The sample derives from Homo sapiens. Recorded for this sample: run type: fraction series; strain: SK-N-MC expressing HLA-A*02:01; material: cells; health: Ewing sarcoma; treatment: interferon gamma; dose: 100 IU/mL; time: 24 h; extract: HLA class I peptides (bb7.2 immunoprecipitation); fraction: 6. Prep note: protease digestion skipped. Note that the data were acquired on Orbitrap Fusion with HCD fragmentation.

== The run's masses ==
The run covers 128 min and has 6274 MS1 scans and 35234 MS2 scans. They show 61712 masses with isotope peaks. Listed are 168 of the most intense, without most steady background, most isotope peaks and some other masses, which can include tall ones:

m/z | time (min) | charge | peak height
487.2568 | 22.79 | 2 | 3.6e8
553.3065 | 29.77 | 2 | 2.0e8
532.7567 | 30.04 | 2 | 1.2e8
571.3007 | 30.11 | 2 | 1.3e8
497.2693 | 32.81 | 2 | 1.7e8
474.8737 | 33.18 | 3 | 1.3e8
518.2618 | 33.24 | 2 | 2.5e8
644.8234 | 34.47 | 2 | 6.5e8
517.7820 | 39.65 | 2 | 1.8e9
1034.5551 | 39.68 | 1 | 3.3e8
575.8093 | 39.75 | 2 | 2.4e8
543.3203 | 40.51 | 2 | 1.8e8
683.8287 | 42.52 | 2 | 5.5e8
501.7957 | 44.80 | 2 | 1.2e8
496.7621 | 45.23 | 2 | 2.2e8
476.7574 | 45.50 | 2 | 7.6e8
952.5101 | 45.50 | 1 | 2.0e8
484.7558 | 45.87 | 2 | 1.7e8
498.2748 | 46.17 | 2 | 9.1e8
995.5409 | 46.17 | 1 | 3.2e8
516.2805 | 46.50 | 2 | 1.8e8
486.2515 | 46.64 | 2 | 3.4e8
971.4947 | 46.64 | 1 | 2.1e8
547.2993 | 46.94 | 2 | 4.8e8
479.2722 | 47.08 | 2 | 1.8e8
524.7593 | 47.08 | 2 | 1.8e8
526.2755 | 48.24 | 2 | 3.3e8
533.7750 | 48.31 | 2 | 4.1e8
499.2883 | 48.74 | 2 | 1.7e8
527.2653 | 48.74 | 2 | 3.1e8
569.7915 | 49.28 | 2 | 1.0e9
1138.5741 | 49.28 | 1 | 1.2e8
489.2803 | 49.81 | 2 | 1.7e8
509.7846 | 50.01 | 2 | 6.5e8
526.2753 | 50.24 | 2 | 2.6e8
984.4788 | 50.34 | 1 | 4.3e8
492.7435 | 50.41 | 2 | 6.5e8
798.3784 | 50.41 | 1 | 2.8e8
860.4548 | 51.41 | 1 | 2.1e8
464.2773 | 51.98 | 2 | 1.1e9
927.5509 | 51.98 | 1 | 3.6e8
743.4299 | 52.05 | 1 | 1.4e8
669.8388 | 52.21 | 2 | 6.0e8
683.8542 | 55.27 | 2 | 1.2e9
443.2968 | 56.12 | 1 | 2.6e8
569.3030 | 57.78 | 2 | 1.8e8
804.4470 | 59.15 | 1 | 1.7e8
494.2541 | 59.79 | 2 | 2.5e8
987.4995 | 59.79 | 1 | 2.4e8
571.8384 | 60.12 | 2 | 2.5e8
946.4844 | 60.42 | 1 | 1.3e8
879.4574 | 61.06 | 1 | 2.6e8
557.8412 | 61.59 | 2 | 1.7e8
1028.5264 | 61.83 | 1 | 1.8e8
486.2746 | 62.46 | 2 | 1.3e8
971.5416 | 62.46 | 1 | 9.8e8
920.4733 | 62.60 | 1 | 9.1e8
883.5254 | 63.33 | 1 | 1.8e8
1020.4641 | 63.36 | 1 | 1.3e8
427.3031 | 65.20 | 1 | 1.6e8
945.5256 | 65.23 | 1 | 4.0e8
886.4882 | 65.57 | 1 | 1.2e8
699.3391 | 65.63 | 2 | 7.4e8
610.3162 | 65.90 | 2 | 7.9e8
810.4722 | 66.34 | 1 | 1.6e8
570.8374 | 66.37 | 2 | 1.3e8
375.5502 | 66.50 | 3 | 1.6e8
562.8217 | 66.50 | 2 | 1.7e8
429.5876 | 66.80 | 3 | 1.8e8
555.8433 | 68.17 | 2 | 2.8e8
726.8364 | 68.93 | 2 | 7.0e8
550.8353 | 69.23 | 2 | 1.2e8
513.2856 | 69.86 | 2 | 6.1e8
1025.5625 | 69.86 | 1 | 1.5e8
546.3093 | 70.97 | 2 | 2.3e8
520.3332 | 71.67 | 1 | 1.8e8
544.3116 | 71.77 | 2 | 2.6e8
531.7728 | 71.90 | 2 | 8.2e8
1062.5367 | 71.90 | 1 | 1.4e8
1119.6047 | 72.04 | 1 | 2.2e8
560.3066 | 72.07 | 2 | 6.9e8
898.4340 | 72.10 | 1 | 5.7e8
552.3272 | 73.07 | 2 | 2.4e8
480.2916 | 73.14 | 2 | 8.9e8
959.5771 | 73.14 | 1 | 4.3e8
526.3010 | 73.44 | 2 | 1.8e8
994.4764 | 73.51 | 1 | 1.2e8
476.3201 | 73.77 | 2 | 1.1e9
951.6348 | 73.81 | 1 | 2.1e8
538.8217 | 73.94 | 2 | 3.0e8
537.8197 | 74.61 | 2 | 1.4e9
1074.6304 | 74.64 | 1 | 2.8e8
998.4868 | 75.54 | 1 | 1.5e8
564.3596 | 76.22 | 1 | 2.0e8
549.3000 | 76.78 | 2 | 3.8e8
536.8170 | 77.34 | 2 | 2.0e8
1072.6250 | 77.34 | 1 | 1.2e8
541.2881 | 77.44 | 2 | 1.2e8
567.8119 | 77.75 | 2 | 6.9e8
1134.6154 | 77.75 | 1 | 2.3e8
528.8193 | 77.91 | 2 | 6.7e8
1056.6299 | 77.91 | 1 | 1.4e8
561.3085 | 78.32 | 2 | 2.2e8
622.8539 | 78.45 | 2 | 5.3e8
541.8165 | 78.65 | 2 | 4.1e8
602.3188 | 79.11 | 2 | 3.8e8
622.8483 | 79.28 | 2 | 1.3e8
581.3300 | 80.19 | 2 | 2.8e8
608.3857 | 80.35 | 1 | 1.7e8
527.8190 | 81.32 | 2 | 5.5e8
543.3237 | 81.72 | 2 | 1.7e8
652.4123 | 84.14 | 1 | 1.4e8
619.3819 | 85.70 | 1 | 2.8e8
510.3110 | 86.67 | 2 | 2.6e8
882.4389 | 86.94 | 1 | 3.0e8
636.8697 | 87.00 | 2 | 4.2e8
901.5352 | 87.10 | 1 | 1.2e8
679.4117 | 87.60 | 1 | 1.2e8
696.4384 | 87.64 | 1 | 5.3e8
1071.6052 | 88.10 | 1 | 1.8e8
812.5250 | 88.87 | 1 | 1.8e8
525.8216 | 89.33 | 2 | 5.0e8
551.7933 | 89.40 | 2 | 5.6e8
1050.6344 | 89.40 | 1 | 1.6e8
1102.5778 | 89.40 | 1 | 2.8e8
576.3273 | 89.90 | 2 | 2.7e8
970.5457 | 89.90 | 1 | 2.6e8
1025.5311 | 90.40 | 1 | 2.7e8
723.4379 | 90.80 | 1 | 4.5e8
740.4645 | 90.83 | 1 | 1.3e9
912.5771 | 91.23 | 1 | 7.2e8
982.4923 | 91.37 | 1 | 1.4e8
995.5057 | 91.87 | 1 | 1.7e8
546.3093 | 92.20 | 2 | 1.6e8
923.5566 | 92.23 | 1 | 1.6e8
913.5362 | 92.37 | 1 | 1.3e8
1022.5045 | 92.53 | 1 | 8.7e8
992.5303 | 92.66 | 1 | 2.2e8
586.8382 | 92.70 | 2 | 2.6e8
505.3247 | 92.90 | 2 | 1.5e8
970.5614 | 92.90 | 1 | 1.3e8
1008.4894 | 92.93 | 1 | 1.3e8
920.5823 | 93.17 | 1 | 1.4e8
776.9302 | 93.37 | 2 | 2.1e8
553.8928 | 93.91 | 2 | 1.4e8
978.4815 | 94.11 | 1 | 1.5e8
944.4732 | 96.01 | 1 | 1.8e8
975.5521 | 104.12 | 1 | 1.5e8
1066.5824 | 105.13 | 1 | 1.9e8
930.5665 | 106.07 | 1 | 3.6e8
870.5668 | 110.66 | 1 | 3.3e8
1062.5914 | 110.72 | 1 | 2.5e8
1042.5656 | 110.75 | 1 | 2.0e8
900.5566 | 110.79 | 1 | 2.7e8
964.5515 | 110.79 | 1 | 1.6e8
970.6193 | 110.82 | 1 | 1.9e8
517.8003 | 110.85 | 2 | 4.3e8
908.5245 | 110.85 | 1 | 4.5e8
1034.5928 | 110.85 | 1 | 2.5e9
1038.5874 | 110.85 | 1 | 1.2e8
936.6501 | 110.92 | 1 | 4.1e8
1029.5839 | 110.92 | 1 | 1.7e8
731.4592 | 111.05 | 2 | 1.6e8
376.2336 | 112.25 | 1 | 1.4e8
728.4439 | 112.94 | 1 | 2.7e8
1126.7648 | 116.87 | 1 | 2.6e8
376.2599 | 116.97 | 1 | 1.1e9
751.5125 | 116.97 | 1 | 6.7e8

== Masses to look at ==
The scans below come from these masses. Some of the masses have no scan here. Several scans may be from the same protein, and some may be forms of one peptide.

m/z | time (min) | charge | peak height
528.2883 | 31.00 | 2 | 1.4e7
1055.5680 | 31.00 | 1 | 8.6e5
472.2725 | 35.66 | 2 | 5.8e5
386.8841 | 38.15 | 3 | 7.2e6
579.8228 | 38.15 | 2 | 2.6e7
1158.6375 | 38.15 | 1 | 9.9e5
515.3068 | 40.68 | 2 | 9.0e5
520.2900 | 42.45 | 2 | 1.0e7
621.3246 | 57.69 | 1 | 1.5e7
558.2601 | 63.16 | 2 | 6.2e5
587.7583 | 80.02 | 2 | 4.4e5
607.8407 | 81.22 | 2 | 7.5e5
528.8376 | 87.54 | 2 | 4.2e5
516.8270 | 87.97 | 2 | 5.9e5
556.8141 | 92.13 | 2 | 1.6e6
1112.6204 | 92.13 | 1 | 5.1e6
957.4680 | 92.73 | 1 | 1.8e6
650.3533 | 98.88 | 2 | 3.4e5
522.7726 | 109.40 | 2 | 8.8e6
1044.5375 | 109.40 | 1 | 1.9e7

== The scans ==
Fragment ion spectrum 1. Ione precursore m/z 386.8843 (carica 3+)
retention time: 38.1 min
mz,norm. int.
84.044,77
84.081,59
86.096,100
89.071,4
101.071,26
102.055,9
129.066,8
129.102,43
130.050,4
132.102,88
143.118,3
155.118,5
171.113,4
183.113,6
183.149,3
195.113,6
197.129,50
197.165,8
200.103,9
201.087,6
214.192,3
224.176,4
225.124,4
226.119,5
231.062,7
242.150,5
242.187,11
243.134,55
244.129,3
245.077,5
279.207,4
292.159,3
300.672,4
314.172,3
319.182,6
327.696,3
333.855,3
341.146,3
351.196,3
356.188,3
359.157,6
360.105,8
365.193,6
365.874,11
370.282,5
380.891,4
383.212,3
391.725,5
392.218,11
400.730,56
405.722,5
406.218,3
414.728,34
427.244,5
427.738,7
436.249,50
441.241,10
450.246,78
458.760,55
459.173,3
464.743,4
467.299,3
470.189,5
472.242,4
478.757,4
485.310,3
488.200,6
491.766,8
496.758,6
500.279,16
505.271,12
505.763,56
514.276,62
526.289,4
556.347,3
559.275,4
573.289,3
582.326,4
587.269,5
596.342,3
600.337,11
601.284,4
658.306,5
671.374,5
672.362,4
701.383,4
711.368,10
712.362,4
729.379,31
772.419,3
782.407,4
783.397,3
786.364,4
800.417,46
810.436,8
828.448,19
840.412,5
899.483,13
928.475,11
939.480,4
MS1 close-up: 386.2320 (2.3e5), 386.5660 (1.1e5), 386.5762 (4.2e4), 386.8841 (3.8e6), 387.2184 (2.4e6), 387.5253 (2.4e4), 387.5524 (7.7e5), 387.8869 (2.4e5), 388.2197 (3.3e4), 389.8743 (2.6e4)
Proposed peptides:
#1 KLKDDEVAQL, very high, 99%
Source protein: L-lactate dehydrogenase B chain (LDHB, P07195)
Fragment ions: immonium L/I 86.096, y1 132.102, b8 2+ 450.246, immonium E-H2O 84.044, b9 2+ 514.276, immonium K-NH3 84.081, b9-NH3 2+ 505.763, y2-NH3 243.134, b7 2+ 414.728, b6 729.379, immonium Q 101.071, b7 828.448, b8 899.483, b9-H2O 2+ 505.271, b2 242.187, b5 600.337, b8-H2O 2+ 441.241, b6-H2O 711.368, AQ internal 200.103, immonium E 102.055, b7-H2O 810.436, DDE internal 360.105, DD internal 231.062, b6 2+ 365.193, KDD internal 359.157, KDDE internal 488.200, DE internal 245.077, b7-H2O 2+ 405.722, y2-H2O 242.150, b3 370.282, VA internal 171.113, LKDD internal 472.242, b2-H2O 224.176, a6 701.383, b5-H2O 582.326, b5 2+ 300.672, b4 485.310, KD internal 244.129, VA-CO internal 143.118, b7-NH3 2+ 406.218, a2 214.192, y3-NH3 314.172, b4-H2O 467.299, DDEV internal 459.173, b6-H2O 2+ 356.188, b5-NH3 2+ 292.159

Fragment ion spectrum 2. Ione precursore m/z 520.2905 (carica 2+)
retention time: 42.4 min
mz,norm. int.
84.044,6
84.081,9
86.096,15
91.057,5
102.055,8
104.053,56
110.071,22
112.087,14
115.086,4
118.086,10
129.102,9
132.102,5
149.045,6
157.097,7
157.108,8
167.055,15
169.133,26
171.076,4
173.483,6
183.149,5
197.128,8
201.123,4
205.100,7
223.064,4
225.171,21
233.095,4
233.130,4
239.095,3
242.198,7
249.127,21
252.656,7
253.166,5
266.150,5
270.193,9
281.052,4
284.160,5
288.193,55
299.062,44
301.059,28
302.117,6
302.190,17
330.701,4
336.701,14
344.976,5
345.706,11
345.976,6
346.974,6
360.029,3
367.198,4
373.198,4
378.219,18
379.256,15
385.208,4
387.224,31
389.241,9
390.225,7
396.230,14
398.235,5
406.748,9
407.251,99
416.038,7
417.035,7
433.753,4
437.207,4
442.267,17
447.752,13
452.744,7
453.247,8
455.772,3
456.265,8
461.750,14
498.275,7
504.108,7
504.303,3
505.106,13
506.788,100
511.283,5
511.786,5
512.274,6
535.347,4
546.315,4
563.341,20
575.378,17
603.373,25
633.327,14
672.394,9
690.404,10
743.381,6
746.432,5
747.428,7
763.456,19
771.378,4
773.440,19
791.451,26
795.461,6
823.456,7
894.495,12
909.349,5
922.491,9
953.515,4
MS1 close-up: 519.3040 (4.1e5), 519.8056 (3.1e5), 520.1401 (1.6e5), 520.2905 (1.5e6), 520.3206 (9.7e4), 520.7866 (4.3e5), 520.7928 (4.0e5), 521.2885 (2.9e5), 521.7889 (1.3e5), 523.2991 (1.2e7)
Proposed peptides:
#1 RIHPVSTMV, very high, 99%
Source protein: L-lactate dehydrogenase B chain (LDHB, P07195)
Fragment ions: b3 407.251, immonium M 104.053, b7-H2O 2+ 387.224, b7 791.451, PV-CO internal 169.133, b5 603.373, immonium H 110.071, y2 249.127, a7 763.456, b7-H2O 773.440, b5 2+ 302.190, a5 575.378, a3 379.256, immonium L/I 86.096, b6-H2O 2+ 336.701, b8 2+ 461.750, b7 2+ 396.230, immonium R-NH3 112.087, y6 633.327, a8 894.495, b6 2+ 345.706, y1 118.086, b6 690.404, b6-H2O 672.394, b2 270.193, b3-H2O 389.241, b8 922.491, PV internal 197.128, b8-H2O 2+ isotope 453.247, TM-CO internal 205.100, b8-H2O 2+ 452.744, b3-NH3 390.225, a2 242.198, b4 2+ 252.656, PVS-H2O internal 266.150, b2-NH3 253.166, p-H2O 2+ isotope 511.786, p-H2O 2+ 511.283, PVS internal 284.160, TM internal 233.095, PVST internal 385.208, y4 437.207, b4 504.303

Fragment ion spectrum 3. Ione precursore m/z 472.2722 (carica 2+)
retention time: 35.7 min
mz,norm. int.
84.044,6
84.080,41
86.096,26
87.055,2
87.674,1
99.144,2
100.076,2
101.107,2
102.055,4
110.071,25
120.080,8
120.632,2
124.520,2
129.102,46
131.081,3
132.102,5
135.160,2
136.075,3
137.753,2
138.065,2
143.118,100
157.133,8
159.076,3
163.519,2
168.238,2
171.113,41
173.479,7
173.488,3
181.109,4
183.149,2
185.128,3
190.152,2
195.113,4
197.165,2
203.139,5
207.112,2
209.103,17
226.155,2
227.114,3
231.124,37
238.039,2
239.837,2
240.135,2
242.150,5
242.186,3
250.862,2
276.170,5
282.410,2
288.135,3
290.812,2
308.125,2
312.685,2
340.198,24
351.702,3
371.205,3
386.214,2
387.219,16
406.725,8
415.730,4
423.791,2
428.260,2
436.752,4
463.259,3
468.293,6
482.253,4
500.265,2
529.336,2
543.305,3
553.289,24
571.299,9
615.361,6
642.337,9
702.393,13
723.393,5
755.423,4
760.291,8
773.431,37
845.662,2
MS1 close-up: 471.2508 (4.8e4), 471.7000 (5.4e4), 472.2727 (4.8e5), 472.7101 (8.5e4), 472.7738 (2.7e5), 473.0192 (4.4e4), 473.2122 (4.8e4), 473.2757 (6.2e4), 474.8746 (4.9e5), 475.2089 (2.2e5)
Proposed peptides:
#1 AVASFKHAL, very high, 99%
Source protein: Survival motor neuron protein (SMN1, Q16637)
Fragment ions: a2 143.118, immonium K-NH3 84.080, b2 171.113, y7 773.431, immonium L/I 86.096, immonium H 110.071, y3 340.198, HA internal 209.103, y7 2+ 387.219, y6 702.393, immonium F 120.080, b8 2+ 406.725, y5 615.361, y4 468.293, y2 203.139, FK internal 276.170, b3 242.150, b7-H2O 723.393, y1 132.102, HA-CO internal 181.109, y8 2+ 436.752, y7-H2O 755.423, AS internal 159.076, y6 2+ 351.702, AS-CO internal 131.081, y2-H2O 185.128, b7 2+ 371.205, SFKH internal 500.265, immonium K 101.107

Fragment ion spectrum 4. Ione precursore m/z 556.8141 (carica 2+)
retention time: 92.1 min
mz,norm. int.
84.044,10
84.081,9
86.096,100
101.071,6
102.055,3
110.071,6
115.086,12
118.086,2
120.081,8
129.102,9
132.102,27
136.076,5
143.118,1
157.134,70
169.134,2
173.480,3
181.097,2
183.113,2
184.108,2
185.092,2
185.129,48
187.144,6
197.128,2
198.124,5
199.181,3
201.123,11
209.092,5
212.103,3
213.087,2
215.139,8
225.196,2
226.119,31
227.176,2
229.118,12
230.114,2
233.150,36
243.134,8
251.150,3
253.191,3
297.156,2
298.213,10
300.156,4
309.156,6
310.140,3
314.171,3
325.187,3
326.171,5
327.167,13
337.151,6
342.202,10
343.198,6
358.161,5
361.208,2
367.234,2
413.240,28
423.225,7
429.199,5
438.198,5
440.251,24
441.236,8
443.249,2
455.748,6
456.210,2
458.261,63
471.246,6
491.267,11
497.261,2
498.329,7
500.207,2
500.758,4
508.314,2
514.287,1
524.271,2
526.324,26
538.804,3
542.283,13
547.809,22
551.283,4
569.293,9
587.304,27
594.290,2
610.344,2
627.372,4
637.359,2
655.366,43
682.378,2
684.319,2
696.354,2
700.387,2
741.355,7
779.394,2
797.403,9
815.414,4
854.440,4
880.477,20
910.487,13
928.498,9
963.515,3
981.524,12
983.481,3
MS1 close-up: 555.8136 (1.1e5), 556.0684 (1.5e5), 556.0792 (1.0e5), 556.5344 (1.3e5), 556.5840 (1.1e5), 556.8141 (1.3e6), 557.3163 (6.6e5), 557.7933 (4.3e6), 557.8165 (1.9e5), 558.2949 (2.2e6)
Proposed peptides:
#1 AILDIEPQTL, very high, 99%
Source protein: 55 kDa erythrocyte membrane protein (MPP1, Q00013)
Fragment ions: immonium L/I 86.096, a2 157.134, y4 458.261, b2 185.129, b6 655.366, y2 233.150, PQ internal 226.119, b4 413.240, y1 132.102, y5 587.304, b5 526.324, y4-H2O 440.251, p-H2O 2+ 547.809, b8 880.477, PQT internal 327.167, y8-H2O 910.487, b9 981.524, LD internal 229.118, LD-CO internal 201.123, immonium E-H2O 84.044, ILD internal 342.202, b3 298.213, y7-H2O 797.403, y8 928.498, y5-H2O 569.293, IE internal 243.134, y2-H2O 215.139, y4-NH3 441.236, a5 498.329, immonium Q 101.071, y3-H2O 343.198, PQT-H2O internal 309.156, LDIE internal 471.246, DIE internal 358.161, PQ-CO internal 198.124, a6 627.372, y7 815.414, IL-CO internal 199.181, immonium E 102.055, QT-H2O internal 212.103, b9-H2O 963.515, EPQT internal 456.210, QT internal 230.114, IL internal 227.176, b5-H2O 508.314, b6-H2O 637.359, y6 700.387, y3 361.208, y6-H2O 682.378

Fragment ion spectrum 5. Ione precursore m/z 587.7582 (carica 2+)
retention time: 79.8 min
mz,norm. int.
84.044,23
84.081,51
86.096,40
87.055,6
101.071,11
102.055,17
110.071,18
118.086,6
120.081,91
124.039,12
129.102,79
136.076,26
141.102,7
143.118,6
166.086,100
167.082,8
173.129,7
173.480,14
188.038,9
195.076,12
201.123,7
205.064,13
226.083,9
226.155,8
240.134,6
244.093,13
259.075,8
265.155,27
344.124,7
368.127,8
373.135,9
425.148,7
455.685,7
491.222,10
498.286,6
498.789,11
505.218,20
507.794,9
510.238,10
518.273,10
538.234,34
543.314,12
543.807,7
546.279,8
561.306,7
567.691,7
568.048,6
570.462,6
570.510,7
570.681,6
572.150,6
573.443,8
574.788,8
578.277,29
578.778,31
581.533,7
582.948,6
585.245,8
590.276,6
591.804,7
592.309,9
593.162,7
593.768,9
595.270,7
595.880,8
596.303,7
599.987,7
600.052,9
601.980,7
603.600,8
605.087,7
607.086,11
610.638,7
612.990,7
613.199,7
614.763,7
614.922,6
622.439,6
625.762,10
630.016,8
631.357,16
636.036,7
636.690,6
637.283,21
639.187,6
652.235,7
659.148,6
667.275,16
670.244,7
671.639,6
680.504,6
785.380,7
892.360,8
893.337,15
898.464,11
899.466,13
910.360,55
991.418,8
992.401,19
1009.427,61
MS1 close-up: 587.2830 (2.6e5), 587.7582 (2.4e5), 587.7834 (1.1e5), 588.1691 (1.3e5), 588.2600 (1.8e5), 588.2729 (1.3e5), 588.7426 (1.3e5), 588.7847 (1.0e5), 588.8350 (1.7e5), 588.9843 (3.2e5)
Proposed peptides:
#1 GM(+15.99)YGIENEVF, very high, 99%
Source protein: L-lactate dehydrogenase B chain (LDHB, P07195)
Fragment ions: y1 166.086, immonium F 120.081, b9 1009.427, b8 910.360, immonium L/I 86.096, b5 538.234, y2 265.155, immonium Y 136.076, immonium E-H2O 84.044, y5 637.283, b9-NH3 992.401, immonium E 102.055, b6 667.275, b8-NH3 893.337, b2 205.064, a5 510.238, ENE internal 373.135, b3 368.127, b9-H2O 991.418, b4 425.148, immonium N 87.055

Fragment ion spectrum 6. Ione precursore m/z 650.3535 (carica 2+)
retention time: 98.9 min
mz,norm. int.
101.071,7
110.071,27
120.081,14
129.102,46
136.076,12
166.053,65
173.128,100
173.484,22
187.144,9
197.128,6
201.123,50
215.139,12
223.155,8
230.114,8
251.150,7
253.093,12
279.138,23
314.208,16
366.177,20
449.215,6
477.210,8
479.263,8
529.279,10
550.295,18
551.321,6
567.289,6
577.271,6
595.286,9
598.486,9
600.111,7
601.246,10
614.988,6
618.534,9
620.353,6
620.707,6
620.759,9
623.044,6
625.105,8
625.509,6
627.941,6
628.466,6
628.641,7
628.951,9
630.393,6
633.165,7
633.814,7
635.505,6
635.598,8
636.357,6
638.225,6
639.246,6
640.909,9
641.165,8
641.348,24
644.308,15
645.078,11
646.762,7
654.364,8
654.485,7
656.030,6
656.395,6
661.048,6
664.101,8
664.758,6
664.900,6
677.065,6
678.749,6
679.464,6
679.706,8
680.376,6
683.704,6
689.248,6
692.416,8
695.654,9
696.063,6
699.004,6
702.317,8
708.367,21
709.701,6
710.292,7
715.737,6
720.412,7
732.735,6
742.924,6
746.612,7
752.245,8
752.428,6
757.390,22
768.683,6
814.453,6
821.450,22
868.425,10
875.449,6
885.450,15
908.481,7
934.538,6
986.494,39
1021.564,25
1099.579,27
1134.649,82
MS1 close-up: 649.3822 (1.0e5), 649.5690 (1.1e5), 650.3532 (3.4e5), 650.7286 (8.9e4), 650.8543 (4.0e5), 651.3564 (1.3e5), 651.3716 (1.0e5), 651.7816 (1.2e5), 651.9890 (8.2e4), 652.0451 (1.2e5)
Proposed peptides:
#1 SILTQIDHILM(+15.99), very high, 99%
Source protein: Protein AATF (AATF, Q9NY61)
Fragment ions: a2 173.128, b10 1134.649, y1 166.053, b2 201.123, y8 986.494, y9 1099.579, immonium H 110.071, b9 1021.564, p-H2O 2+ 641.348, y2 279.138, y6 757.390, y7-CH4SO 821.450, IDH internal 366.177, y9 2+ 550.295, b3 314.208, y7 885.450, y5 644.308, y2-CH4SO 215.139, DH internal 253.093, y4 529.279, y7-NH3 868.425, HI-CO internal 223.155, IDHI internal 479.263, TQ internal 230.114, b8 908.481, immonium Q 101.071, HI internal 251.150, b6 656.395

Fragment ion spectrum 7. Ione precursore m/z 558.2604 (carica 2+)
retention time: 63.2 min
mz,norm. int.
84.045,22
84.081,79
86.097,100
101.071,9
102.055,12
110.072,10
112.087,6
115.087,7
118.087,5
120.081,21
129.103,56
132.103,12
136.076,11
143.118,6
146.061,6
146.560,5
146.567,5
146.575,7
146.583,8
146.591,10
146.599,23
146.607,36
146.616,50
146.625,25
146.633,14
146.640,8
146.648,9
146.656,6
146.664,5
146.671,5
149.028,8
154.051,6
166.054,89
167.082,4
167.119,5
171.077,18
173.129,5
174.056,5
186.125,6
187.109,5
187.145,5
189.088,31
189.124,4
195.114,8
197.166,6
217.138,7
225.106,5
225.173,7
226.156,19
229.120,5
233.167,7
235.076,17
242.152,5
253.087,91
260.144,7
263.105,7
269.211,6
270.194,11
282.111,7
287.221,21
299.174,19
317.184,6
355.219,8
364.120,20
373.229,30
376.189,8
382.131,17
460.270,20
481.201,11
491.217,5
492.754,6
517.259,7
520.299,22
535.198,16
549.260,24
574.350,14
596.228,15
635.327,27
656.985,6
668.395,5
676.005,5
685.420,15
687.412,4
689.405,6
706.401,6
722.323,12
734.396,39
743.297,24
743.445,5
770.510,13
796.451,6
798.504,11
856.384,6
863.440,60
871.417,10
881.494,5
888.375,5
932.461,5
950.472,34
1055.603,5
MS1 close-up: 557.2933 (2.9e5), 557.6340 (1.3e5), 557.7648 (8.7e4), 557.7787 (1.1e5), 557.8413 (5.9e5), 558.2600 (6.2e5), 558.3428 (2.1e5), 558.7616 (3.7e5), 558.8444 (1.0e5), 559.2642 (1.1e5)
Proposed peptides:
#1 KMIFDVESM(+15.99), very high, 99%
Source protein: Poly [ADP-ribose] polymerase 1 (PARP1, P09874)
Fragment ions: immonium L/I 86.097, y2 253.087, y1 166.054, immonium K-NH3 84.081, b7 863.440, b6 734.396, b8 950.472, y2-CH4SO 189.088, b3 373.229, b5 635.327, y6 743.297, p-H2O 2+ 549.260, immonium E-H2O 84.045, b4 520.299, immonium F 120.081, y3-H2O 364.120, y3 382.131, y2-H2O 235.076, y5 596.228, immonium E 102.055, y4 481.201, b3-H2O 355.219, IFD internal 376.189, b2 260.144, FD internal 263.105, y7 856.384, a6 706.401, b8-H2O 932.461, FDVE internal 491.217, VE internal 229.120

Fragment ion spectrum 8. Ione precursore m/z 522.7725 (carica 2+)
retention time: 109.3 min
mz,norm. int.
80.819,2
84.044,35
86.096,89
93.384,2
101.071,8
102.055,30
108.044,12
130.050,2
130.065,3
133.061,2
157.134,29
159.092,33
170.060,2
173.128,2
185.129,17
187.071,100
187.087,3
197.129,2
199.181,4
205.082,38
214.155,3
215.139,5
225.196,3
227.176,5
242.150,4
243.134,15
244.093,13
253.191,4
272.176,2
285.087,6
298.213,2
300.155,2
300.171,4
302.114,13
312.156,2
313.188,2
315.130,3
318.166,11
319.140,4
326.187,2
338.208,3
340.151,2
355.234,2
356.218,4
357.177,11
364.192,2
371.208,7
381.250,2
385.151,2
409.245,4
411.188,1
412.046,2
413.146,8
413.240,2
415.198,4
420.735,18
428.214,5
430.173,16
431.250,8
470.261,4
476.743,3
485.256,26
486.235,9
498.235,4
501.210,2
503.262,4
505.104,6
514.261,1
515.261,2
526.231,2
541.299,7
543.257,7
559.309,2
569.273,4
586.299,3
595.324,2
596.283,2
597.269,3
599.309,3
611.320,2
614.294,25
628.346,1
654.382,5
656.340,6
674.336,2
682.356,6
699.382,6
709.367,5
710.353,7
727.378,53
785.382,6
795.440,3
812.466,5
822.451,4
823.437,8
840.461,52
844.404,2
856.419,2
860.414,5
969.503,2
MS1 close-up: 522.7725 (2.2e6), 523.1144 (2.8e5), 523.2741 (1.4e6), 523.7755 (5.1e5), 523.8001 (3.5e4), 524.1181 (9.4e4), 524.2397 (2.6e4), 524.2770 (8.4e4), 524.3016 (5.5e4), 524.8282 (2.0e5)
Proposed peptides:
#1 ALWDQLLEG, very high, 99%
Source protein: Protein AATF (AATF, Q9NY61)
Fragment ions: y2-H2O 187.071, immonium L/I 86.096, b6 727.378, b7 840.461, y2 205.082, immonium E-H2O 84.044, immonium W 159.092, immonium E 102.055, a2 157.134, b5 614.294, b2 185.129, WDQ internal 430.173, LE internal 243.134, DQ internal 244.093, WD internal 302.114, y3 318.166, DQL internal 357.177, b4 486.235, y4 431.250, b7-NH3 823.437, immonium Q 101.071, LWDQ internal 543.257, b3 371.208, b6-NH3 710.353, y5-H2O 541.299, a6 699.382, y7 860.414, LE-CO internal 215.139, b6-H2O 709.367, a7 812.466, LL internal 227.176, LWD internal 415.198, b7-H2O 822.451, LL-CO internal 199.181, LLE internal 356.218, DQLL internal 470.261, QL internal 242.150, LW internal 300.171, LLE-H2O internal 338.208, a5 586.299, QL-CO internal 214.155, b5-NH3 597.269, b5-H2O 596.283, QLL internal 355.234, y5 559.309, b8 969.503, y6 674.336, y3-H2O 300.155, LW-CO internal 272.176, y4-H2O 413.240, p-NH3 2+ 514.261

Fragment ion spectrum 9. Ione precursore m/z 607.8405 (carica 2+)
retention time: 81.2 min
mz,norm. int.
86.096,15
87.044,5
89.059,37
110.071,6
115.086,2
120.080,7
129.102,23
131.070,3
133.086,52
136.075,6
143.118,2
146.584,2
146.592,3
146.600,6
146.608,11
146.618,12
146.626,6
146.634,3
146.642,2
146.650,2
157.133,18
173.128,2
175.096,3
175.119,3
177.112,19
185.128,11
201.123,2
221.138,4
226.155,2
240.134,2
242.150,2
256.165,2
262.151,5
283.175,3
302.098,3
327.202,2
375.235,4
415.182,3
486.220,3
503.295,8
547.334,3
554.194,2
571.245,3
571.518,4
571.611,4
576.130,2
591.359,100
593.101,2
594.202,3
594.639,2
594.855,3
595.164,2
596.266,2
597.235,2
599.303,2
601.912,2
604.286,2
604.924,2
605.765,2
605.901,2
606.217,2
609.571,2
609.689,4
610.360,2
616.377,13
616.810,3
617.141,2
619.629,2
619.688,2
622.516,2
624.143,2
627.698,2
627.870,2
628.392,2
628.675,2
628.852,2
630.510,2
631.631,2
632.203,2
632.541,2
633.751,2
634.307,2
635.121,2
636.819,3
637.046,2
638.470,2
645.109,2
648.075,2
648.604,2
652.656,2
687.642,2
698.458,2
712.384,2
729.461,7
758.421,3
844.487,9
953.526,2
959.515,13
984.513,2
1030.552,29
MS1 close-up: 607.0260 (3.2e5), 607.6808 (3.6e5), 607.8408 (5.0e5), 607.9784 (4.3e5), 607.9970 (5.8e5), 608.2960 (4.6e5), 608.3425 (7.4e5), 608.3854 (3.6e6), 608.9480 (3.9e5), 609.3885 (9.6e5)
Proposed peptides:
#1 ALADDILQLSR, very high, 99%
Source protein: Mitoguardin 2 (MIGA2, Q7L4E1)
Fragment ions: y9 1030.552, a2 157.133, immonium L/I 86.096, y8 959.515, y5 616.377, b2 185.128, y7 844.487, y4 503.295, y6 729.461, y2 262.151, y3 375.235, ADD internal 302.098, y1 175.119, LADD internal 415.182, b5 486.220, b6 599.303, b3 256.165, b9 953.526, b7 712.384

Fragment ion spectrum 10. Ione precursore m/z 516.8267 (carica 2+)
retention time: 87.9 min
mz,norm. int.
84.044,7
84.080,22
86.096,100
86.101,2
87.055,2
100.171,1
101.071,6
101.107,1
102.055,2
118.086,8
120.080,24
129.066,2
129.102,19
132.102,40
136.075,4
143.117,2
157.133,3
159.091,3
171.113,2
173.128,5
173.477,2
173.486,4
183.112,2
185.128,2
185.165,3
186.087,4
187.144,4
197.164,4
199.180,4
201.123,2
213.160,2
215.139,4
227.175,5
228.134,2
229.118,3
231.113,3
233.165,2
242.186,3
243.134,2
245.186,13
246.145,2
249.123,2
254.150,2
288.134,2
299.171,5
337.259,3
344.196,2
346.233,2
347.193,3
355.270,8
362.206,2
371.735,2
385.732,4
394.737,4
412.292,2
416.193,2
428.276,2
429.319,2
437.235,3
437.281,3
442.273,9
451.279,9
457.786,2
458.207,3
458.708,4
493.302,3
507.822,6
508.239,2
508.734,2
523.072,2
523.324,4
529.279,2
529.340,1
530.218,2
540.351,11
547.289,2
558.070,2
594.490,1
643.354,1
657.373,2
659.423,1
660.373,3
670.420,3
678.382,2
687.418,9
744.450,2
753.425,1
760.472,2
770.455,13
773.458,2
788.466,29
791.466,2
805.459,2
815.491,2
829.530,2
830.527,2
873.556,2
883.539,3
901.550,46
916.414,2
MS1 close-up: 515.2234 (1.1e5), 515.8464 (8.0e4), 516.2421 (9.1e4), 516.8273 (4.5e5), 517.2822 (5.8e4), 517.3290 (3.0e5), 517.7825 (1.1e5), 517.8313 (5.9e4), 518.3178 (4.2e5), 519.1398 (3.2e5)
Proposed peptides:
#1 KLLGQFTLI, very high, 99%
Source protein: Stress-70 protein, mitochondrial (HSPA9, P38646)
Fragment ions: immonium L/I 86.096, b8 901.550, y1 132.102, b7 788.466, immonium F 120.080, immonium K-NH3 84.080, y2 245.186, b7-H2O 770.455, b5 540.351, b8-H2O 2+ 442.273, b6 687.418, b8 2+ 451.279, b3 355.270, immonium Q-NH3 84.044, immonium Q 101.071, p-H2O 2+ 507.822, LGQ internal 299.171, y2-H2O 227.175, b7 2+ 394.737, b7-H2O 2+ 385.732, TL-CO internal 187.144, TL internal 215.139, GQ internal 186.087, b5-NH3 523.324, FT-H2O internal 231.113, b2 242.186, y4 493.302, b8-H2O 883.539, b3-H2O 337.259, y6-H2O 660.373, a8 873.556, y7-H2O 773.458, y6 678.382, LG-CO internal 143.117, FT internal 249.123, b4 412.292, LG internal 171.113, a7 760.472, FTL internal 362.206, FTL-H2O internal 344.196, y7 791.466, y3 346.233, a1 101.107, a6 659.423

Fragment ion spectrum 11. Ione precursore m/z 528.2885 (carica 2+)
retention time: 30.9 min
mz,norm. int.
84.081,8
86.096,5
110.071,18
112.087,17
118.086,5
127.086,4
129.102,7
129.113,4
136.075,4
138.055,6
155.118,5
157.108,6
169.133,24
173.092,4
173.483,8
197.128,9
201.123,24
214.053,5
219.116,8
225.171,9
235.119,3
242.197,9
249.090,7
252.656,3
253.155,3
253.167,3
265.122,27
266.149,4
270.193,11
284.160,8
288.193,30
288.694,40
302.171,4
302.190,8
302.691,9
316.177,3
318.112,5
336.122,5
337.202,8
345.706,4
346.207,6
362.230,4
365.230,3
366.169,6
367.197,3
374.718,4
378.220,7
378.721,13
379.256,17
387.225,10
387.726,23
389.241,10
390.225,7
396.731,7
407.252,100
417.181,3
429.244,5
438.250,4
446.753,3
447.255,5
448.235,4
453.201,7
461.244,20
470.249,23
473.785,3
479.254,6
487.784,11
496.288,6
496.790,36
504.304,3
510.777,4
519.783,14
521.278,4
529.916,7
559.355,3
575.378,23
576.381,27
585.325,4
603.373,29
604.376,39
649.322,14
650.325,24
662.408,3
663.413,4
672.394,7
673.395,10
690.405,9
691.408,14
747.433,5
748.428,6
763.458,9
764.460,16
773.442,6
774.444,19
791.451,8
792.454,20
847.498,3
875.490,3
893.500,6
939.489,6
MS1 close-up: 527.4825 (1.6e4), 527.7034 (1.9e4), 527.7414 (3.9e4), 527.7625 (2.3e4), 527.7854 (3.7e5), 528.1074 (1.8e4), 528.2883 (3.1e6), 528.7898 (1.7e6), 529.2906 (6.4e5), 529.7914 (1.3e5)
Relative to scan 2, this peptide measures about 16.00 Da heavier. Shared peaks include that scan's b4, b4 2+, b5, b5 2+, b6, b6 2+, b7 and y1. Moved by the same mass: that scan's y2 to 265.122, y4 to 453.201, y6 to 649.322.
Proposed peptides:
#1 RIHPVSTM(+15.99)V, very high, 99%
Source protein: L-lactate dehydrogenase B chain (LDHB, P07195)
Fragment ions: b3 407.252, b5 603.373, y2 265.122, y2-CH4SO 201.123, a5 575.378, immonium H 110.071, immonium R-NH3 112.087, a3 379.256, y6 649.322, b2 270.193, b7-H2O 2+ 387.225, b3-H2O 389.241, a2 242.197, a7 763.458, b6 690.405, PVS internal 284.160, b7 791.451, b5 2+ 302.190, y4 453.201, b6-H2O 672.394, b3-NH3 390.225, y3 366.169, b7-H2O 773.442, p-CH4SO 2+ 496.288, STM(+15.99)-H2O internal 318.112, y1 118.086, STM(+15.99) internal 336.122, immonium L/I 86.096, y6-CH4SO 585.325, a1 129.113, b6 2+ 345.706, PVS-H2O internal 266.149, y3-CH4SO 302.171, b2-NH3 253.167, a6 662.408, b4 504.304, b4 2+ 252.656

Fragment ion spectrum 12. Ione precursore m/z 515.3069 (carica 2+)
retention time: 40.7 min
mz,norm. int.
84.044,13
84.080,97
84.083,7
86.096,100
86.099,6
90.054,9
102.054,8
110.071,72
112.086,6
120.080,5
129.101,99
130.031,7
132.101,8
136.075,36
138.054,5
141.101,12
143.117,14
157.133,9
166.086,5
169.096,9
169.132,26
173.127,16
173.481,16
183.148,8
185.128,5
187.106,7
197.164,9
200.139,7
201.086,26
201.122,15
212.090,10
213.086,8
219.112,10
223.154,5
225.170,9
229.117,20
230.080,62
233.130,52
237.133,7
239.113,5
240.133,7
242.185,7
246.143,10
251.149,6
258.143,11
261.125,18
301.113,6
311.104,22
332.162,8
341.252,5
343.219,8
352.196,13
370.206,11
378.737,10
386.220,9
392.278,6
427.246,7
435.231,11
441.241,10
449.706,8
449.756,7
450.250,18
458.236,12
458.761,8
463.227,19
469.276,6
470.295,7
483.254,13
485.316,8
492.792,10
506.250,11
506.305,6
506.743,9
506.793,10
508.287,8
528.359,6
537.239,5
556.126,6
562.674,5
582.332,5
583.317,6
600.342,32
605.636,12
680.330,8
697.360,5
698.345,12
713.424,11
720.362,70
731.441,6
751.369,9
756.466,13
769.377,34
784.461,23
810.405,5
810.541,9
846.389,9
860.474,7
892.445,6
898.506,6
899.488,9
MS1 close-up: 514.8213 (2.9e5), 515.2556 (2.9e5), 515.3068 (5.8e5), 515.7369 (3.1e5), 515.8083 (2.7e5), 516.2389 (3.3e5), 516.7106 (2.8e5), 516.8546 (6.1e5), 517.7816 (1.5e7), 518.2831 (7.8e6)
Proposed peptides:
#1 RISKDLANI, high, 95%
Source protein: Complex I assembly factor TIMMDC1, mitochondrial (TIMMDC1, Q9NPL8)
Fragment ions: immonium L/I 86.096, immonium K-NH3 84.080, b5 600.342, b7 784.461, y2-NH3 229.117, a7 756.466, b6 713.424, y2 246.143, p-NH3 2+ 506.793, b8-NH3 2+ 441.241, y1 132.101, b4 485.316, b8 2+ 449.756, b8 898.506, b5-NH3 583.317, immonium R-NH3 112.086, b5-H2O 582.332
Probably mixed in: M(+15.99)IANDVHTL [z=2] - b2 261.125, b3 332.162, y3 370.206, y4 469.276, y6 698.345, y7 769.377

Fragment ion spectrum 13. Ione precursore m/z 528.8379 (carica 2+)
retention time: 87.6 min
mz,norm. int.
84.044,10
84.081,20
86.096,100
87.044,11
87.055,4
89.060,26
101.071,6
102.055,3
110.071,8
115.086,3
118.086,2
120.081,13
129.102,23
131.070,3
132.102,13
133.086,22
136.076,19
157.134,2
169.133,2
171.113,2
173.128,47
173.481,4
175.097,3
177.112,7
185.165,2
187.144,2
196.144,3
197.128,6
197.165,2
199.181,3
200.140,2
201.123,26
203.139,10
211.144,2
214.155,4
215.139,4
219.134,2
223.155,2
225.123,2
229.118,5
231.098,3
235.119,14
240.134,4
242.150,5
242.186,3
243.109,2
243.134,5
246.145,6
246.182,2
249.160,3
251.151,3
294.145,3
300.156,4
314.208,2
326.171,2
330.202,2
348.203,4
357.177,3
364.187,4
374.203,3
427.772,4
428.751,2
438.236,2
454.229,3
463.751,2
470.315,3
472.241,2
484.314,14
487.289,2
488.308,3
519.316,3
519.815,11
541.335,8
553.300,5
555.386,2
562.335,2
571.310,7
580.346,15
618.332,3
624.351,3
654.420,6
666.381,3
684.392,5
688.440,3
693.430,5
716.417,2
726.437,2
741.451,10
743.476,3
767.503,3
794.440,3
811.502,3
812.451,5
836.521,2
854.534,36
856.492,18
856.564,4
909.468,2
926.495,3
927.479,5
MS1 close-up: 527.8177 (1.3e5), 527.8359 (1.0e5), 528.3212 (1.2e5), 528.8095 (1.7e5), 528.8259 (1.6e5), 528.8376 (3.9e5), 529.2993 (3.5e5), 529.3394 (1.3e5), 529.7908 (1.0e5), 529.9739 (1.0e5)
Proposed peptides:
#1 SLLKLGEILA, very high, 98%
Source protein: Mediator of RNA polymerase II transcription subunit 24 (MED24, O75448)
Fragment ions: immonium L/I 86.096, a2 173.128, b8 854.534, b2 201.123, immonium K-NH3 84.081, b9 2+ 484.314, b7 741.451, immonium E-H2O 84.044, y2 203.139, LGE internal 300.156, b8 2+ 427.772, immonium E 102.055, b5 555.386, y7-NH3 726.437, b3 314.208, b8-H2O 836.521
Probably mixed in: QLTEVLQNL [z=2] - y1 132.102, b2 242.150, y2 246.145, y3 374.203, b4 472.241, y4 487.289, b5 571.310, b6 684.392, b7 812.451, b8 926.495

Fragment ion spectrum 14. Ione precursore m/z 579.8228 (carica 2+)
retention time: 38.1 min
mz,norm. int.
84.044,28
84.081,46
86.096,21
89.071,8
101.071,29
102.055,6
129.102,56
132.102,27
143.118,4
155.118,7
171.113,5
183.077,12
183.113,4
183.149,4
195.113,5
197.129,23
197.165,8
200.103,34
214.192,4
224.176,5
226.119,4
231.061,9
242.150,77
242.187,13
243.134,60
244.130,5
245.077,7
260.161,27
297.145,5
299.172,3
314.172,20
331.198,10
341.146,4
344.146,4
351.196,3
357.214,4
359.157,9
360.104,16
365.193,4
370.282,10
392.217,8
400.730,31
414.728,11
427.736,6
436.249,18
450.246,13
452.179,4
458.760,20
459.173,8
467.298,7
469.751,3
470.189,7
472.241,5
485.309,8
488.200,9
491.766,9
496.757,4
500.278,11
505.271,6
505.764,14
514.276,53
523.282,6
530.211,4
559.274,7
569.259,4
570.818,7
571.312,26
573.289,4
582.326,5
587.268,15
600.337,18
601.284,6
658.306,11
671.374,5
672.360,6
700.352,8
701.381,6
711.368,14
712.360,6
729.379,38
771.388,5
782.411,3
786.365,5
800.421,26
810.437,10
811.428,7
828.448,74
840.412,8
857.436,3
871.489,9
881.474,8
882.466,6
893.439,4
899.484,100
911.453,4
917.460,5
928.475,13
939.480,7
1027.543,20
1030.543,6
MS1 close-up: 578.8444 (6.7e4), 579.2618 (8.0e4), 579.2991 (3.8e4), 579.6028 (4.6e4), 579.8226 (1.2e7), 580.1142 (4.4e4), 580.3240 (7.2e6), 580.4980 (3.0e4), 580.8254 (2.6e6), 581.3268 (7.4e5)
The same neutral mass as scan 1, at another charge and at about the same time. Shared peaks include that scan's b6, b6 2+, b7, b7 2+, b8, b8 2+, b9 2+ and y1.
Proposed peptides:
#1 KLKDDEVAQL, very high, 99%
Source protein: L-lactate dehydrogenase B chain (LDHB, P07195)
Fragment ions: b8 899.484, y2-H2O 242.150, b7 828.448, y2-NH3 243.134, b9 2+ 514.276, immonium K-NH3 84.081, b6 729.379, AQ internal 200.103, immonium Q 101.071, immonium E-H2O 84.044, y2 260.161, y1 132.102, p-NH3 2+ 571.312, immonium L/I 86.096, b9 1027.543, y3-NH3 314.172, b5 600.337, DDE internal 360.104, b9-NH3 2+ 505.764, b6-H2O 711.368, b2 242.187, b8 2+ 450.246, b7 2+ 414.728, b7-H2O 810.437, y3 331.198, b3 370.282, a8 871.489, DD internal 231.061, KDD internal 359.157, KDDE internal 488.200, DDEV internal 459.173, b4 485.309, b8-H2O 881.474, p-H2O 2+ 570.818, DE internal 245.077, b7-NH3 811.428, b4-H2O 467.298, b9-H2O 2+ 505.271, immonium E 102.055, b8-NH3 882.466, a6 701.381, y9 1030.543, KD internal 244.130, b2-H2O 224.176, y8 917.460, LKDD internal 472.241, VA internal 171.113, b5-H2O 582.326, a2 214.192, b6 2+ 365.193, VA-CO internal 143.118, DEV internal 344.146, LKD internal 357.214, VAQ internal 299.172

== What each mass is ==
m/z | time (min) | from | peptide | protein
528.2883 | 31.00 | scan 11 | RIHPVSTM(+15.99)V | LDHB
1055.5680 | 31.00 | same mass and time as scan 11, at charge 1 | RIHPVSTM(+15.99)V | LDHB
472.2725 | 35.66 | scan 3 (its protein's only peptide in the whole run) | AVASFKHAL | SMN1 (rests on one peptide)
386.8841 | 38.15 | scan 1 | KLKDDEVAQL | LDHB
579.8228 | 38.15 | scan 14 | KLKDDEVAQL | LDHB
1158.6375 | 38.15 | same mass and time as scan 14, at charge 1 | KLKDDEVAQL | LDHB
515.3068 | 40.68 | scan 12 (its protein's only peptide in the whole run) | RISKDLANI | TIMMDC1 (rests on one peptide)
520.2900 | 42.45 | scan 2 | RIHPVSTMV | LDHB
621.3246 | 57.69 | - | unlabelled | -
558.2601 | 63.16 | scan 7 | KMIFDVESM(+15.99) | PARP1
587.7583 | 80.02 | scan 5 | GM(+15.99)YGIENEVF | LDHB
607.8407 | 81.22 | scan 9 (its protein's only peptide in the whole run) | ALADDILQLSR | MIGA2 (rests on one peptide)
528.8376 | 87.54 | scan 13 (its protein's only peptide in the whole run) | SLLKLGEILA | MED24 (rests on one peptide)
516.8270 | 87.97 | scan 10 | KLLGQFTLI | HSPA9
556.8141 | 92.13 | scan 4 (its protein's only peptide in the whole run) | AILDIEPQTL | MPP1 (rests on one peptide)
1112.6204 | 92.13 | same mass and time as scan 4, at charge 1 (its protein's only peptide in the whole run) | AILDIEPQTL | MPP1 (rests on one peptide)
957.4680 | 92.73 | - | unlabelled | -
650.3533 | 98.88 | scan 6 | SILTQIDHILM(+15.99) | AATF
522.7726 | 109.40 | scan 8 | ALWDQLLEG | AATF
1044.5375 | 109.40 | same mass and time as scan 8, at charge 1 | ALWDQLLEG | AATF

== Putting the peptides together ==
- Scans 1, 2, 5, 11 and 14: 3 peptides of L-lactate dehydrogenase B chain (LDHB, P07195). These scans cover residues 270-278, 280-289 and 308-317 of its 334 residues.
- Scans 6 and 8: 2 peptides of Protein AATF (AATF, Q9NY61). These scans cover residues 232-240 and 391-401 of its 560 residues.